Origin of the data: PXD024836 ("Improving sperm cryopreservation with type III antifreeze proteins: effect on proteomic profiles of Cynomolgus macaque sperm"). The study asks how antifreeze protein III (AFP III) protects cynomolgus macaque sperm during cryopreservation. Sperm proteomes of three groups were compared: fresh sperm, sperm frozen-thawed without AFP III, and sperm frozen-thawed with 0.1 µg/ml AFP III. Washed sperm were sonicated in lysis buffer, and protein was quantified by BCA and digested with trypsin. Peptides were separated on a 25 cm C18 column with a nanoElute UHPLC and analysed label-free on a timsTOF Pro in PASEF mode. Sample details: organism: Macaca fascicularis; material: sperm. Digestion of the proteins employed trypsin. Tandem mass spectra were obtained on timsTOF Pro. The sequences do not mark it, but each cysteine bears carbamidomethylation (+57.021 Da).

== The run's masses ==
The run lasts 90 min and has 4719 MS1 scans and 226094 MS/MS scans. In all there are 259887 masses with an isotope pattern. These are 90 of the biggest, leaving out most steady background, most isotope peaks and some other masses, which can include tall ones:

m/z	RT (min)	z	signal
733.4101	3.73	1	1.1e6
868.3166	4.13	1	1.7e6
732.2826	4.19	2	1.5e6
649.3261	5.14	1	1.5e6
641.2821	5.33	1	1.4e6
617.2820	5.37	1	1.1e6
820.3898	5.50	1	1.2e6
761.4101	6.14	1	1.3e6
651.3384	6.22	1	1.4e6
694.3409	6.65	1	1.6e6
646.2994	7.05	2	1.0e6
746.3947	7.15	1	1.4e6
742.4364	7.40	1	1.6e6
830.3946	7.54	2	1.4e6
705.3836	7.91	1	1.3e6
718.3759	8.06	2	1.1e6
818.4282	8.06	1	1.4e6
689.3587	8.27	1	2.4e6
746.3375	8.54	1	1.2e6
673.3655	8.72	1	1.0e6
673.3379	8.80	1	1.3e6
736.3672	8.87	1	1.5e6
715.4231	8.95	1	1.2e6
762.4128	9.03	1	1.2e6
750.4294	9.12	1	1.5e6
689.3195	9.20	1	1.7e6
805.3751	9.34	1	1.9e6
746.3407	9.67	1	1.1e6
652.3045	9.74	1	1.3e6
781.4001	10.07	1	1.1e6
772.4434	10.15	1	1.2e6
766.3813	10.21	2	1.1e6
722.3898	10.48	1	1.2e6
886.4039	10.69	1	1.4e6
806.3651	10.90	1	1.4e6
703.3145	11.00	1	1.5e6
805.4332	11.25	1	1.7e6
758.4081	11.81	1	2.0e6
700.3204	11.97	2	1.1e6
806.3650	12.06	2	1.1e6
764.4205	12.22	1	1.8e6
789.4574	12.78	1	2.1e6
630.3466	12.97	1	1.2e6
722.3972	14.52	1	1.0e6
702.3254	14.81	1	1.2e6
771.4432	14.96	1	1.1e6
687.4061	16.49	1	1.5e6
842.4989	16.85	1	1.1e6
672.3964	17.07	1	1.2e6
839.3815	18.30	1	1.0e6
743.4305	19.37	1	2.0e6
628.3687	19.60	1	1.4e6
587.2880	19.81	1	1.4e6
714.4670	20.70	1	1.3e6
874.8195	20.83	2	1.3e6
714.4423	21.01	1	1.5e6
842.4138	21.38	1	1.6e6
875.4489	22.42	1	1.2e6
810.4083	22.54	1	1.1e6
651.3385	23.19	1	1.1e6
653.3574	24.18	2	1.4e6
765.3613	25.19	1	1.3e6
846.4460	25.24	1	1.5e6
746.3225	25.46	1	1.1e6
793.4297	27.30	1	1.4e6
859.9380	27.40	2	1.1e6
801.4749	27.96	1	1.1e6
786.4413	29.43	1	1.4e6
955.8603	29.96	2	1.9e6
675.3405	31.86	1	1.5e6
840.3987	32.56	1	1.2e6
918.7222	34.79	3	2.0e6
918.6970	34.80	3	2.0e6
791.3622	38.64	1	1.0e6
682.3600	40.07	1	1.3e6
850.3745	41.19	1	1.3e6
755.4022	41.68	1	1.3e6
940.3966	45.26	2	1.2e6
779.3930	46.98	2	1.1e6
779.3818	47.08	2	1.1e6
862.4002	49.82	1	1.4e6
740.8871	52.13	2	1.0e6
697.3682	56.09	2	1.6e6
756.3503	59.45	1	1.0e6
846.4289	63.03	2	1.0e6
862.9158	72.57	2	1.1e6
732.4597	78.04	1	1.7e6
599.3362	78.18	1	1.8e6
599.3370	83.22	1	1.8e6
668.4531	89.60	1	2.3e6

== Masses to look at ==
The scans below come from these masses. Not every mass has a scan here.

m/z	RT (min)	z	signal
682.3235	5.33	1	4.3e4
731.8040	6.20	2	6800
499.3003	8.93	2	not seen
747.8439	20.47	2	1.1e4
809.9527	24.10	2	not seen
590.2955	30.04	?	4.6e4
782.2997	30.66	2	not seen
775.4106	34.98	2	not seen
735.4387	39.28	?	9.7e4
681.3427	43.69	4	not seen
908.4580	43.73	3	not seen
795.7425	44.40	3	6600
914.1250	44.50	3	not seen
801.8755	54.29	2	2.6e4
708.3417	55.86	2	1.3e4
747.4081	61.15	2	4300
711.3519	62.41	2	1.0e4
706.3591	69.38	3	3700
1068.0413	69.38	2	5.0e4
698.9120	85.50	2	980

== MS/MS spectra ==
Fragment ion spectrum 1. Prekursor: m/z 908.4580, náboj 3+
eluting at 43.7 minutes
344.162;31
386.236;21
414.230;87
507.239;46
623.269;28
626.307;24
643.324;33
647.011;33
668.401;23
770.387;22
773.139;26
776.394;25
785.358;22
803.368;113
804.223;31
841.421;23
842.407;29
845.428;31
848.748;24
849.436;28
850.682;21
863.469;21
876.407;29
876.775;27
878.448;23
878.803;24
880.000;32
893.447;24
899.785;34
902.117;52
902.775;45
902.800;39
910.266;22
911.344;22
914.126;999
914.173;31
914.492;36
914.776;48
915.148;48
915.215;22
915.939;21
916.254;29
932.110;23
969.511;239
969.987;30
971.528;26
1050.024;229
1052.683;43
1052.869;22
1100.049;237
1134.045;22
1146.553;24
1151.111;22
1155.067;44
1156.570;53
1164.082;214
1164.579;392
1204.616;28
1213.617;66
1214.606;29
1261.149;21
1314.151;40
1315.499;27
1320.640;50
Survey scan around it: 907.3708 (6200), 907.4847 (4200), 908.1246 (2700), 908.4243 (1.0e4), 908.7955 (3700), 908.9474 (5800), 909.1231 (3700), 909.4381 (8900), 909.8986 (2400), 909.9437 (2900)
Shortlist: unknown

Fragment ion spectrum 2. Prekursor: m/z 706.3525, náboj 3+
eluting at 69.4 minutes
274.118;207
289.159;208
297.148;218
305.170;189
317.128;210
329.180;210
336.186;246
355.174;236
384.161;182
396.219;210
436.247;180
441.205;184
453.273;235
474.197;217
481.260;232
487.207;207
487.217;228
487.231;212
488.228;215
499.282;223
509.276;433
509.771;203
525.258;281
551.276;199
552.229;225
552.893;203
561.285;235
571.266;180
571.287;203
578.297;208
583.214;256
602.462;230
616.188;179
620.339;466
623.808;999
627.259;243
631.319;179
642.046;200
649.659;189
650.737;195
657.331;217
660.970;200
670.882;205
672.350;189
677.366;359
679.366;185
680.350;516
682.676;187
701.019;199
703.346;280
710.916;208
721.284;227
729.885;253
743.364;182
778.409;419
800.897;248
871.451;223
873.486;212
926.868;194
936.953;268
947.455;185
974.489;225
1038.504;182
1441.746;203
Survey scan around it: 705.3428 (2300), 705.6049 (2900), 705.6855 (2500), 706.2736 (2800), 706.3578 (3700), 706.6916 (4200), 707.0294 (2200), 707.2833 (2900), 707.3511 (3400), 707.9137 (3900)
Shortlist: {"GITNLCVIGGDGS(-h2o)LTGANLFR": "speculative", "GITNLCVIGGDGS(-h2o)LTGANIFR": "speculative", "GITNLCVIGGD(-h2o)GSLTGANLFR": "speculative"}
Annotation for the leading candidate: y5 (620.339), y6 (677.366), y7 (778.409), y10++ (509.276), y13++ (623.808), y14++ (680.350), y15++ (729.885), y19+++ (649.659), b5 (499.282), b8 (871.451), y8-H2O (873.486), y15-NH3 (1441.746), y16-H2O++ (800.897), int(ITN) (329.180), int(NLCV) (487.231)

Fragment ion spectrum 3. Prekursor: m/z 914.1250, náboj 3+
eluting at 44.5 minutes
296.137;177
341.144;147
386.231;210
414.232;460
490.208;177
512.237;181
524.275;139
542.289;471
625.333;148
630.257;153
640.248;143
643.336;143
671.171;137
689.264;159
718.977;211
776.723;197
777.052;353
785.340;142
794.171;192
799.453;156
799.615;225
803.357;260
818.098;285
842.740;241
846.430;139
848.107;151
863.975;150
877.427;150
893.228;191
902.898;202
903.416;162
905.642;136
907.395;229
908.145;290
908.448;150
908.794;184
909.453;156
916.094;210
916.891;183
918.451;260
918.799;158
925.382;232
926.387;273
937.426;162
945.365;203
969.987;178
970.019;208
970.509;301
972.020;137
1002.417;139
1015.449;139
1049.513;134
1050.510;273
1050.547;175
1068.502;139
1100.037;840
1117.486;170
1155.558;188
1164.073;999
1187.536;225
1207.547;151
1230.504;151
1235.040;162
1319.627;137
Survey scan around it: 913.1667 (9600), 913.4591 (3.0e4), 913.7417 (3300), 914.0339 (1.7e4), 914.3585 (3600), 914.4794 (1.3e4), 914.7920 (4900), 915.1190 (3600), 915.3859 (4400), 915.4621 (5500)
Shortlist: {"ISNVQTCPDESSSTLRPPTTLPALR": "tentative"}
Annotation: y7++ (386.231), y19++ (1049.513), y20++ (1100.037), y21++ (1164.073), b4 (414.232), b5 (542.289), b6 (643.336), b7 (803.357), b9 (1015.449), y21-NH3++ (1155.558), b5-H2O (524.275), b6-H2O (625.333), b7-H2O (785.340), precursor-H2O+++ (908.145), precursor-NH3+++ (908.448)

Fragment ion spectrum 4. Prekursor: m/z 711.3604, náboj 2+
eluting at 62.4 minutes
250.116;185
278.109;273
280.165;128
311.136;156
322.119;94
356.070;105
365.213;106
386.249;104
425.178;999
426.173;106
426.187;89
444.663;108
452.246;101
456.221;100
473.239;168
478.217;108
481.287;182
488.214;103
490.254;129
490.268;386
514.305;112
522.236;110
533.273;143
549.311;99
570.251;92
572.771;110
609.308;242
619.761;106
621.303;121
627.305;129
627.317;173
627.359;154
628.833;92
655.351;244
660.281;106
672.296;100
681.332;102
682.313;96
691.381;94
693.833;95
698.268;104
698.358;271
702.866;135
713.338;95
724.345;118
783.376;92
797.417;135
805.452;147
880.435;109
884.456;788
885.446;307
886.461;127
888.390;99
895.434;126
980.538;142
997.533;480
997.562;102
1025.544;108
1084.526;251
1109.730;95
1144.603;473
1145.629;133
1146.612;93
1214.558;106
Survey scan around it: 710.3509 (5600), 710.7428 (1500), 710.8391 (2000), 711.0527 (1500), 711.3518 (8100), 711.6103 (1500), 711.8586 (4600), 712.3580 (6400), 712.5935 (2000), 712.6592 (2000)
Shortlist: {"NYFISVAHPNLF": "firm"}
Annotation: y4 (490.268), y5 (627.317), y6 (698.358), y7 (797.417), y8 (884.456), y9 (997.533), y10 (1144.603), b2 (278.109), b3 (425.178), b6 (724.345), b11++ (628.833), y4-NH3 (473.239), y6-NH3 (681.332), a2 (250.116), int(YF) (311.136)

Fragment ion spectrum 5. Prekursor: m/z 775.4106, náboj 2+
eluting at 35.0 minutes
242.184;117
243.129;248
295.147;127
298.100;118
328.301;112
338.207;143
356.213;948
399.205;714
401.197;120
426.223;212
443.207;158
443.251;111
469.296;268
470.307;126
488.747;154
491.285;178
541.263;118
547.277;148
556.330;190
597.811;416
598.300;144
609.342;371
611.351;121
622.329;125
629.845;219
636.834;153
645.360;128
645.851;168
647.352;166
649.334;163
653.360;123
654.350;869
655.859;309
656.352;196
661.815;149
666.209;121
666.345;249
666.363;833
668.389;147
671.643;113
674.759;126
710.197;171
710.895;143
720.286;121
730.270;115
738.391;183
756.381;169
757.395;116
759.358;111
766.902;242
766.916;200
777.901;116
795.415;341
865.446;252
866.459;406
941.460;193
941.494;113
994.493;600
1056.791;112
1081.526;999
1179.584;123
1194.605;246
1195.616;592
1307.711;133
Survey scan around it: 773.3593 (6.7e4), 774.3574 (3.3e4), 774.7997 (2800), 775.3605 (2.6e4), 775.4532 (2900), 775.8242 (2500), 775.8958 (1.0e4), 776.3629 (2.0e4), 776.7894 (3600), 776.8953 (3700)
Shortlist: {"ELLLSEAQGPLSHR": "firm"}
Annotation: y3 (399.205), y5 (609.342), y6 (666.363), y8 (865.446), y9 (994.493), y10 (1081.526), y10++ (541.263), y11 (1194.605), y11++ (597.811), y12 (1307.711), y12++ (654.350), y13++ (710.895), b2 (243.129), b3 (356.213), b4 (469.296), b5 (556.330), b9 (941.494), y2-NH3 (295.147), y6-NH3 (649.334), y9-H2O++ (488.747), y12-NH3++ (645.851), b3-H2O (338.207), b7-H2O (738.391), b8-H2O (866.459), precursor-NH3++ (766.902), int(LSEA) (401.197)

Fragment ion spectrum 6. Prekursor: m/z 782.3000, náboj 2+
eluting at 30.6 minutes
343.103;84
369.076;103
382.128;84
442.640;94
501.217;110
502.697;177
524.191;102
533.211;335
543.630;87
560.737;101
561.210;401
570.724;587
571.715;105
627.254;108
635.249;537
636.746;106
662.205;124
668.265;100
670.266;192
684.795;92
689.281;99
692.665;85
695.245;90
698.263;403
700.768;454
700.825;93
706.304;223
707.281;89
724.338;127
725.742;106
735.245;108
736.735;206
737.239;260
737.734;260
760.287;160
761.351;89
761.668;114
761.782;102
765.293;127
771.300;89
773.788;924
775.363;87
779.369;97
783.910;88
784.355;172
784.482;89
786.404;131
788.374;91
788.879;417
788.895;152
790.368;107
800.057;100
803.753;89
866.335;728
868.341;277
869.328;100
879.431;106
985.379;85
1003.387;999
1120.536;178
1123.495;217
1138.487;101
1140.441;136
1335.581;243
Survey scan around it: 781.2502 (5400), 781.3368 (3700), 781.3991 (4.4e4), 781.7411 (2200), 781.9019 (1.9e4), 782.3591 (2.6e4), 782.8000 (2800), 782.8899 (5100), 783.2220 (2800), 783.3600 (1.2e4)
Shortlist: {"YMEHHCNNSTDR": "firm"}
Annotation: y6 (706.304), y7 (866.335), y8 (1003.387), y9 (1140.441), y9++ (570.724), y10++ (635.249), y11++ (700.768), b4 (561.210), b5 (698.263), b11++ (695.245), y6-NH3 (689.281), y8-H2O (985.379), a4 (533.211), a5 (670.266), precursor-NH3++ (773.788)

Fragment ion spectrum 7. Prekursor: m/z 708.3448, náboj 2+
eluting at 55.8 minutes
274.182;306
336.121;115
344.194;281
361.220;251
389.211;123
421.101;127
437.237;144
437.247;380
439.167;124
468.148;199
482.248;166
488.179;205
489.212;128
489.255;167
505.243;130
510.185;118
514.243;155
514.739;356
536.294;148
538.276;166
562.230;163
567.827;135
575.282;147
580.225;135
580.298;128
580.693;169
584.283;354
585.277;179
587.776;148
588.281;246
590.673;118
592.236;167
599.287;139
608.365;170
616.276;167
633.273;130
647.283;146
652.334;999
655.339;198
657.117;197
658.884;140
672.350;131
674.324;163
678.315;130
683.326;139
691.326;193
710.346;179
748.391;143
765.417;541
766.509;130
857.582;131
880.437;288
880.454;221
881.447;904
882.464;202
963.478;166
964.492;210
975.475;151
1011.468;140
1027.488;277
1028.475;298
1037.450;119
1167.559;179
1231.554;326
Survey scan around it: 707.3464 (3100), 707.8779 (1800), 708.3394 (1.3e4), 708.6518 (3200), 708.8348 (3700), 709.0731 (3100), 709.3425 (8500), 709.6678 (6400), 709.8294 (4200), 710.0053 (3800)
Shortlist: {"ALGFM(ox)DLSQYVR": "firm"}
Annotation: y2 (274.182), y3 (437.247), y5 (652.334), y6 (765.417), y7 (880.454), y8 (1027.488), y8++ (514.243), y9++ (587.776), y10 (1231.554), b4 (389.211), y6-NH3 (748.391), y8-CH4SO (963.478), y8-H2O++ (505.243), b6-H2O (633.273), a4 (361.220)

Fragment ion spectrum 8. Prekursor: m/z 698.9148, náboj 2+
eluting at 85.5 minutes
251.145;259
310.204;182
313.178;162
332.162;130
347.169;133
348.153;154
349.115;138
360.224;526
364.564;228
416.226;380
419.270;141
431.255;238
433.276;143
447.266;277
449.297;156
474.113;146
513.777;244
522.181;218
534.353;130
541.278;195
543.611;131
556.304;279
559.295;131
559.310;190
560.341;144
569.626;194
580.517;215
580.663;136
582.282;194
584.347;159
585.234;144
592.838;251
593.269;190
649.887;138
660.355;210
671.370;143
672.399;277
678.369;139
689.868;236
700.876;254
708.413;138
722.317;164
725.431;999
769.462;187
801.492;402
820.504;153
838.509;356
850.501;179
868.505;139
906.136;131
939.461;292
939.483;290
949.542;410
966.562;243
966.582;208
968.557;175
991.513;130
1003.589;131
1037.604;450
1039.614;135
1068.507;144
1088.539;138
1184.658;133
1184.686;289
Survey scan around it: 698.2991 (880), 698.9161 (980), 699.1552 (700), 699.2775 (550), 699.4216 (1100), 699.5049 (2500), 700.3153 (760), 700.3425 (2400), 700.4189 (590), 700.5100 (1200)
Shortlist: {"VLFAQLPVLHIF": "firm"}
Annotation: y3 (416.226), y6 (725.431), y7 (838.509), y8 (966.582), y9 (1037.604), y10 (1184.686), y10++ (592.838), b3 (360.224), b4 (431.255), b5 (559.310), b6 (672.399), b7 (769.462), b8 (868.505), y8-NH3 (949.542), b8-H2O (850.501), int(FAQ) (347.169), int(PVLH) (447.266)

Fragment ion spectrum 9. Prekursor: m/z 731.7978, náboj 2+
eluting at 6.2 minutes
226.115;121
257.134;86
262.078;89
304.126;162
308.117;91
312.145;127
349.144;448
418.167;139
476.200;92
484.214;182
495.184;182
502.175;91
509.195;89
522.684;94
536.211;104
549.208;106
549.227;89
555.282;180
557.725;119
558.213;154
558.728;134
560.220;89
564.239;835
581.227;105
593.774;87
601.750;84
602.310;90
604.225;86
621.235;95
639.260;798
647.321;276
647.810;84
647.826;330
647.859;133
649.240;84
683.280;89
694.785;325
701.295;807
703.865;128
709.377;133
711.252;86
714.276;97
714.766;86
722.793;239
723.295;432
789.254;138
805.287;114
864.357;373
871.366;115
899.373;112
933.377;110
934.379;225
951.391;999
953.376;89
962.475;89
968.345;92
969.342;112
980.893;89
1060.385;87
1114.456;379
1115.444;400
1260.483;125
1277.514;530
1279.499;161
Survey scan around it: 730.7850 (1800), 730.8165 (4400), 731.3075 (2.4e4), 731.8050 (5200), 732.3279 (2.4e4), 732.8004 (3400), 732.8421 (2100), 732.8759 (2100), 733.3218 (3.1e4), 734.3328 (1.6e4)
Shortlist: {"GQYYSYHCQEK": "firm"}
Annotation: y4 (564.239), y5 (701.295), y6 (864.357), y7 (951.391), y7++ (476.200), y8 (1114.456), y8++ (557.725), y9 (1277.514), y9++ (639.260), b3 (349.144), b7 (899.373), y5-H2O (683.280), y7-H2O (933.377), y8-NH3++ (549.208), y9-NH3 (1260.483), y10-NH3++ (694.785), b4-NH3 (495.184), b5-H2O (581.227), a7 (871.366), precursor-H2O++ (722.793), precursor-NH3++ (723.295)

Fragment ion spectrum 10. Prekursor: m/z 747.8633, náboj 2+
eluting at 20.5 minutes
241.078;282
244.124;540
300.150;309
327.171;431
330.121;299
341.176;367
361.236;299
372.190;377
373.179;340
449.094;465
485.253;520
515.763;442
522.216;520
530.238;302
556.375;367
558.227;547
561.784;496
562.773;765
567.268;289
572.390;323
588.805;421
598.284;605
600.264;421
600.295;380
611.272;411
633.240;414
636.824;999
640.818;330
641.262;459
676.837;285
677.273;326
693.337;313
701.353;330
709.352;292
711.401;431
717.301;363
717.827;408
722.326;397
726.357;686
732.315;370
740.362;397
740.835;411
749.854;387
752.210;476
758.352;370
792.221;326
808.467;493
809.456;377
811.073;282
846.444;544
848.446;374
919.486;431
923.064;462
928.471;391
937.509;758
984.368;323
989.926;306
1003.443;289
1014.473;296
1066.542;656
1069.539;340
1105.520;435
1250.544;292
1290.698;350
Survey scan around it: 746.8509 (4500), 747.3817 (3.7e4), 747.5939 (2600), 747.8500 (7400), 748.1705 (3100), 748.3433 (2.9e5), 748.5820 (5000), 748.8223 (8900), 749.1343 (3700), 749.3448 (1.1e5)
Shortlist: {"ADLEEEPLLHNSK": "good"}
Annotation: y4 (485.253), y6 (711.401), y7 (808.467), y8 (937.509), y9 (1066.542), b3 (300.150), b5 (558.227), y8-H2O (919.486)

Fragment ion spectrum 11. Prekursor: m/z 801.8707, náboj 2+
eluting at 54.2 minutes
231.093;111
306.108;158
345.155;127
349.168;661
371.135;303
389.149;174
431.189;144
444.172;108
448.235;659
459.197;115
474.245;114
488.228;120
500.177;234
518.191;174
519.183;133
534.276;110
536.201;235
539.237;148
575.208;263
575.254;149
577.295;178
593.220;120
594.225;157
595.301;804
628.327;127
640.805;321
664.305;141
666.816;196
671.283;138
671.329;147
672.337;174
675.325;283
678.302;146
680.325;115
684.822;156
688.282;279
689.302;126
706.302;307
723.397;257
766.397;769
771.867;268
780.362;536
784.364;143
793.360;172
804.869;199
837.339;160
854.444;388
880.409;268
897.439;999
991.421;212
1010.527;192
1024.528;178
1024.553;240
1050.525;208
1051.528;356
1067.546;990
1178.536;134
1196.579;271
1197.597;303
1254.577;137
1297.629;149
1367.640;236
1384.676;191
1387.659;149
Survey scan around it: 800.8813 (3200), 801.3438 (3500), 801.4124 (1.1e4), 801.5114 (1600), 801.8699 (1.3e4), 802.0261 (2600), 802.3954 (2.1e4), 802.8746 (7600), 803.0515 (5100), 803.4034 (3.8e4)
Shortlist: {"SMSTEGLMK(carb)FVDSK": "good"}
Annotation: y3 (349.168), y4 (448.235), y5 (595.301), y6 (766.397), y7 (897.439), y8 (1010.527), y9 (1067.546), y9++ (534.276), y10 (1196.579), y11 (1297.629), y12 (1384.676), b3 (306.108), b5 (536.201), b6 (593.220), b7 (706.302), b8 (837.339), b11 (1254.577), y5-H2O (577.295), y7-NH3 (880.409), y9-NH3 (1050.525), y11-NH3++ (640.805), y12-NH3 (1367.640), b4-H2O (389.149), b5-H2O (518.191), b6-H2O (575.208), b7-H2O (688.282), b9-NH3 (991.421), a7 (678.302), precursor-NH3++ (793.360), int(TE) (231.093), int(EGLM) (431.189)

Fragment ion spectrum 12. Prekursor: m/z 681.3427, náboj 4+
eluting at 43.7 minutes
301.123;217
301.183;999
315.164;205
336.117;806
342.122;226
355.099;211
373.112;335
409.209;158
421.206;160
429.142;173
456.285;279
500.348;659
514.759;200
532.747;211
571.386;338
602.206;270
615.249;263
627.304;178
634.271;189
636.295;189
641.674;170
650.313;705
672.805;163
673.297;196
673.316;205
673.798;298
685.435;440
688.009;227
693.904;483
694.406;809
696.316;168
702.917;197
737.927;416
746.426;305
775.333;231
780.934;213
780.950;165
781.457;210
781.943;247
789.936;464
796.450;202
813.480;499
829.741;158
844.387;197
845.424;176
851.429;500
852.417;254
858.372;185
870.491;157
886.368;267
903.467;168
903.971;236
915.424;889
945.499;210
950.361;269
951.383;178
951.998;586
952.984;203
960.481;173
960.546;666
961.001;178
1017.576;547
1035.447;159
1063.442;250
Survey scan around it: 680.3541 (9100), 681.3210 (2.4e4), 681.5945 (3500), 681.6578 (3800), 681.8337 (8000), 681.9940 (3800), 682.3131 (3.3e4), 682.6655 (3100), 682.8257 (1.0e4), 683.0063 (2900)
Shortlist: none found

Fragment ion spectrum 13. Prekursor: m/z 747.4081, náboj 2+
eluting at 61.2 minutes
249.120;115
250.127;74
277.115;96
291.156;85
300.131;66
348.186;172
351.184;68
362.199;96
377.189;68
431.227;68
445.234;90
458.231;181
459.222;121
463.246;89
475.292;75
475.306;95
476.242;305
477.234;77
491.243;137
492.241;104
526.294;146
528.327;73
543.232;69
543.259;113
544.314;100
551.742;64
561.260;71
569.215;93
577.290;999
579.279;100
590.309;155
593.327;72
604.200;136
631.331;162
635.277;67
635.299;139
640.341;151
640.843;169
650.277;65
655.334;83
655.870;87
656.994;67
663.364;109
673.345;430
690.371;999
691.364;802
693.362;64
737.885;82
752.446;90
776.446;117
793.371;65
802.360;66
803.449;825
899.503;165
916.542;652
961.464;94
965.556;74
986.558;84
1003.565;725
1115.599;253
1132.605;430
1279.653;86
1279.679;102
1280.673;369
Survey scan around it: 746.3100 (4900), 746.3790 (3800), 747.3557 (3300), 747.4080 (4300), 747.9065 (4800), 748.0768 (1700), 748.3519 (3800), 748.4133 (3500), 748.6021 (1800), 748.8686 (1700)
Shortlist: {"TLFESLLLTQGGSK": "firm"}
Annotation: y4 (348.186), y5 (476.242), y6 (577.290), y7 (690.371), y8 (803.449), y9 (916.542), y10 (1003.565), y11 (1132.605), y12 (1279.679), y12++ (640.341), b3 (362.199), b4 (491.243), b6 (691.364), y5-H2O (458.231), y5-NH3 (459.222), y9-NH3 (899.503), y10-NH3 (986.558), y11-NH3 (1115.599), y12-H2O++ (631.331), b6-H2O (673.345), a6 (663.364), int(FE-CO) (249.120), int(FE) (277.115), y12++ iso1 (640.843)

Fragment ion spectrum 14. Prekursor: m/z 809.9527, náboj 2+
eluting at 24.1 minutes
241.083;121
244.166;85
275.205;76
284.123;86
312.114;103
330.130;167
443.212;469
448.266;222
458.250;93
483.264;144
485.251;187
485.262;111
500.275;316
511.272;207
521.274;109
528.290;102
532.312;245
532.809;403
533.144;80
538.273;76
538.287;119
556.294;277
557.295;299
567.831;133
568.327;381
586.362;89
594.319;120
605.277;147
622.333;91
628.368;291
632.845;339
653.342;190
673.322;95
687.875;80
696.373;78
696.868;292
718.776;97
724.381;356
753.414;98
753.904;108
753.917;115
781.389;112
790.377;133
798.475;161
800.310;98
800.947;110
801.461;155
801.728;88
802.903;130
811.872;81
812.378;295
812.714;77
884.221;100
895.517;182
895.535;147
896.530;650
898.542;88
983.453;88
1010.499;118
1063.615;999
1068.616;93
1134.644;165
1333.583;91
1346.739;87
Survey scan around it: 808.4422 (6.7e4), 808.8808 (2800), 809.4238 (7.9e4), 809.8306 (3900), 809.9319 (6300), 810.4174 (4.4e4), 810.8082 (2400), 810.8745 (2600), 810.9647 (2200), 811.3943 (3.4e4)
Shortlist: {"IIEEAPAPGIKPEVR": "firm"}
Annotation: y4 (500.275), y5 (628.368), y7 (798.475), y8 (895.535), y8++ (448.266), y10 (1063.615), y10++ (532.312), y11 (1134.644), y11++ (567.831), y13++ (696.868), y14++ (753.414), b4 (485.262), b5 (556.294), b6 (653.342), b7 (724.381), y13-H2O++ (687.875), b5-H2O (538.287), precursor-H2O++ (800.947), int(IEEA) (443.212), y14++ iso1 (753.917)

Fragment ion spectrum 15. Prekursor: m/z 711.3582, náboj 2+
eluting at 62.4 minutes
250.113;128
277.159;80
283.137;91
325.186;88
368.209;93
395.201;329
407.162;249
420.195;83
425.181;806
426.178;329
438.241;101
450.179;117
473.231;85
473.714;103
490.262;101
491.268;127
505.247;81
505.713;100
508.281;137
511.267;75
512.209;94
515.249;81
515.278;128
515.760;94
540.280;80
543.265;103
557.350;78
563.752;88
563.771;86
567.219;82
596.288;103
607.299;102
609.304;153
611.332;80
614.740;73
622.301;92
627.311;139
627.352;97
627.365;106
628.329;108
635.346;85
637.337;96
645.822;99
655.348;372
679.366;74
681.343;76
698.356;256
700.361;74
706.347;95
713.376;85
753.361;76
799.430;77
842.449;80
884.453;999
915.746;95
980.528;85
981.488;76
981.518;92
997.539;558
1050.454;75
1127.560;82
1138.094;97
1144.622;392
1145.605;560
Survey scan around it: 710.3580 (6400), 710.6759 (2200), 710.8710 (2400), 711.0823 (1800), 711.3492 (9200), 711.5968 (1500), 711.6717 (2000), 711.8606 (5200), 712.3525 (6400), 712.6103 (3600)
Same precursor as scan 4 and at about the same time. Recurring here: scan 4's b3, y4, y5, y6, y8, y9 and y10.
Shortlist: {"NYFISVAHPNLF": "good"}
Annotation: y4 (490.262), y5 (627.311), y6 (698.356), y8 (884.453), y9 (997.539), y10 (1144.622), b3 (425.181), b9++ (515.249), y4-NH3 (473.231), y11-NH3++ (645.822), b3-H2O (407.162), b6-H2O (706.347), b10-NH3++ (563.771), a2 (250.113), int(PNL) (325.186), int(SVAH) (395.201), int(AHPN) (420.195)

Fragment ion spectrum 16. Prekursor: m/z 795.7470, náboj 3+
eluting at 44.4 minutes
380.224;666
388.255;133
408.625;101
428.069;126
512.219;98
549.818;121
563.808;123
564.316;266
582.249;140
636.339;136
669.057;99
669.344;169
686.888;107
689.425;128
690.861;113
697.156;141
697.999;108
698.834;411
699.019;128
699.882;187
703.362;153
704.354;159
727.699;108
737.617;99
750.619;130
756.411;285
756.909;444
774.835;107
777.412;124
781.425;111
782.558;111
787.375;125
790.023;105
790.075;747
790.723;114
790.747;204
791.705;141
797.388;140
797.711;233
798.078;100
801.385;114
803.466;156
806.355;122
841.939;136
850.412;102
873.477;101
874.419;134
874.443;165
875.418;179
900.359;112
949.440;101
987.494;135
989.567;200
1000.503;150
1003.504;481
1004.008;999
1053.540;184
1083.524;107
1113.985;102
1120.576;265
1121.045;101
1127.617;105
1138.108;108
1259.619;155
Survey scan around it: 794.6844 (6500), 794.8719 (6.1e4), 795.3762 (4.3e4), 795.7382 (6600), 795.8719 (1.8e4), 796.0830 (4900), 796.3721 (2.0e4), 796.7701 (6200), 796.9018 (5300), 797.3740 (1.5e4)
Shortlist: unknown

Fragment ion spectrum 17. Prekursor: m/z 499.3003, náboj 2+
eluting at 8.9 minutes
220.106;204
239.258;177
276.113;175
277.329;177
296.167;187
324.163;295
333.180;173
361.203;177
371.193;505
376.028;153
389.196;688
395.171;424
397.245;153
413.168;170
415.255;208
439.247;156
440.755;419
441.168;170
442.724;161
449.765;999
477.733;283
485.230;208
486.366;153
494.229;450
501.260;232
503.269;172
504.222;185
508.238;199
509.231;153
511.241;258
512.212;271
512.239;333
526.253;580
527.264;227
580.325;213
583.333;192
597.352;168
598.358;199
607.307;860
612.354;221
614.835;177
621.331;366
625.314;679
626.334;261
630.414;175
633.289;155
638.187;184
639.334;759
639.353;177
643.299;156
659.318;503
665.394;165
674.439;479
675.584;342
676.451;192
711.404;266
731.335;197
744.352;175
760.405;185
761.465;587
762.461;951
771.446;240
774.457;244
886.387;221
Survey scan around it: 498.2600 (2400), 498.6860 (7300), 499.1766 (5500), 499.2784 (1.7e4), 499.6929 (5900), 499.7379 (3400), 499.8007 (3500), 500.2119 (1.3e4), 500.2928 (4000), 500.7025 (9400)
Shortlist: {"VHSSTLLIK": "firm"}
Annotation: y4 (486.366), y6 (674.439), y7 (761.465), y8++ (449.765), b3 (324.163), b5 (512.239), b6 (625.314), y8-H2O++ (440.755), b5-H2O (494.229), b6-H2O (607.307), a3 (296.167)

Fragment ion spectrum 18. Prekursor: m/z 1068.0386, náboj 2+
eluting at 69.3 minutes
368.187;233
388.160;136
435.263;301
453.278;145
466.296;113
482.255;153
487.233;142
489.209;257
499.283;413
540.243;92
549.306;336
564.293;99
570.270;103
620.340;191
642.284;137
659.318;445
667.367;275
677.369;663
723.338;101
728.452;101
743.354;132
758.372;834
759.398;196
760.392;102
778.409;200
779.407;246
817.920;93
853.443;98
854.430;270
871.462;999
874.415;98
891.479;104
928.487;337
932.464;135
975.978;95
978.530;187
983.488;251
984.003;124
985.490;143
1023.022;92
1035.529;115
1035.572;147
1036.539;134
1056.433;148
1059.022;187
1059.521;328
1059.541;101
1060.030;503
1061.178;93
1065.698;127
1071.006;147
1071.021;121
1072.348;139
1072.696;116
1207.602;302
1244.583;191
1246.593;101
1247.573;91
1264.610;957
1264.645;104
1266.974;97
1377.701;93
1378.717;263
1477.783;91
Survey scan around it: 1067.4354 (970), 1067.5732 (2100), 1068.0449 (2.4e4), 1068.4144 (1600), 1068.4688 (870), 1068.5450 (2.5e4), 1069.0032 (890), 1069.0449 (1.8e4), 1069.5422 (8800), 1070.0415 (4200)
Shortlist: {"GITNLCVIGGDGSLTGANLFR": "fair", "GITNLCVIGGDGSLTGANIFR": "speculative"}
Annotation for the leading candidate: y3 (435.263), y4 (549.306), y5 (620.340), y6 (677.369), y7 (778.409), y9 (978.530), y10 (1035.572), y12 (1207.602), y13 (1264.645), y14 (1377.701), y18++ (932.464), b5 (499.283), b6 (659.318), b7 (758.372), b8 (871.462), b9 (928.487), b10 (985.490), b13 (1244.583), y7-H2O (760.392), y13-H2O (1246.593), y13-NH3 (1247.573), b4-H2O (368.187), b5-NH3 (482.255), b6-NH3 (642.284), b8-H2O (853.443), b8-NH3 (854.430), precursor-H2O++ (1059.022), precursor-NH3++ (1059.541), int(NLC) (388.160), int(NLCV) (487.233), int(TNLC) (489.209), precursor-H2O++ iso1 (1059.521), precursor-H2O++ iso2 (1060.030)

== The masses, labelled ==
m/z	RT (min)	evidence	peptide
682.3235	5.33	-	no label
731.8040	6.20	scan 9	GQYYSYHCQEK
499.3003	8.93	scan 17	VHSSTLLIK
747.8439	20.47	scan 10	ADLEEEPLLHNSK
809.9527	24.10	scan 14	IIEEAPAPGIKPEVR
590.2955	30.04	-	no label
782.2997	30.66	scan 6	YMEHHCNNSTDR
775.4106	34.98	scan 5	ELLLSEAQGPLSHR
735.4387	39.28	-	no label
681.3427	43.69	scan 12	no label
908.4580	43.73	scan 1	no label
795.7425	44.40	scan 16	no label
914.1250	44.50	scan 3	ISNVQTCPDESSSTLRPPTTLPALR (uncertain)
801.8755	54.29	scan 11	SMSTEGLMK(carb)FVDSK
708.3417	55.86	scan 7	ALGFM(ox)DLSQYVR
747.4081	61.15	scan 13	TLFESLLLTQGGSK
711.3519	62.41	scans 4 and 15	NYFISVAHPNLF
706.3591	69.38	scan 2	GITNLCVIGGDGS(-h2o)LTGANLFR (only a guess)
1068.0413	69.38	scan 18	GITNLCVIGGDGSLTGANLFR (I or L uncertain)
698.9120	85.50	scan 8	VLFAQLPVLHIF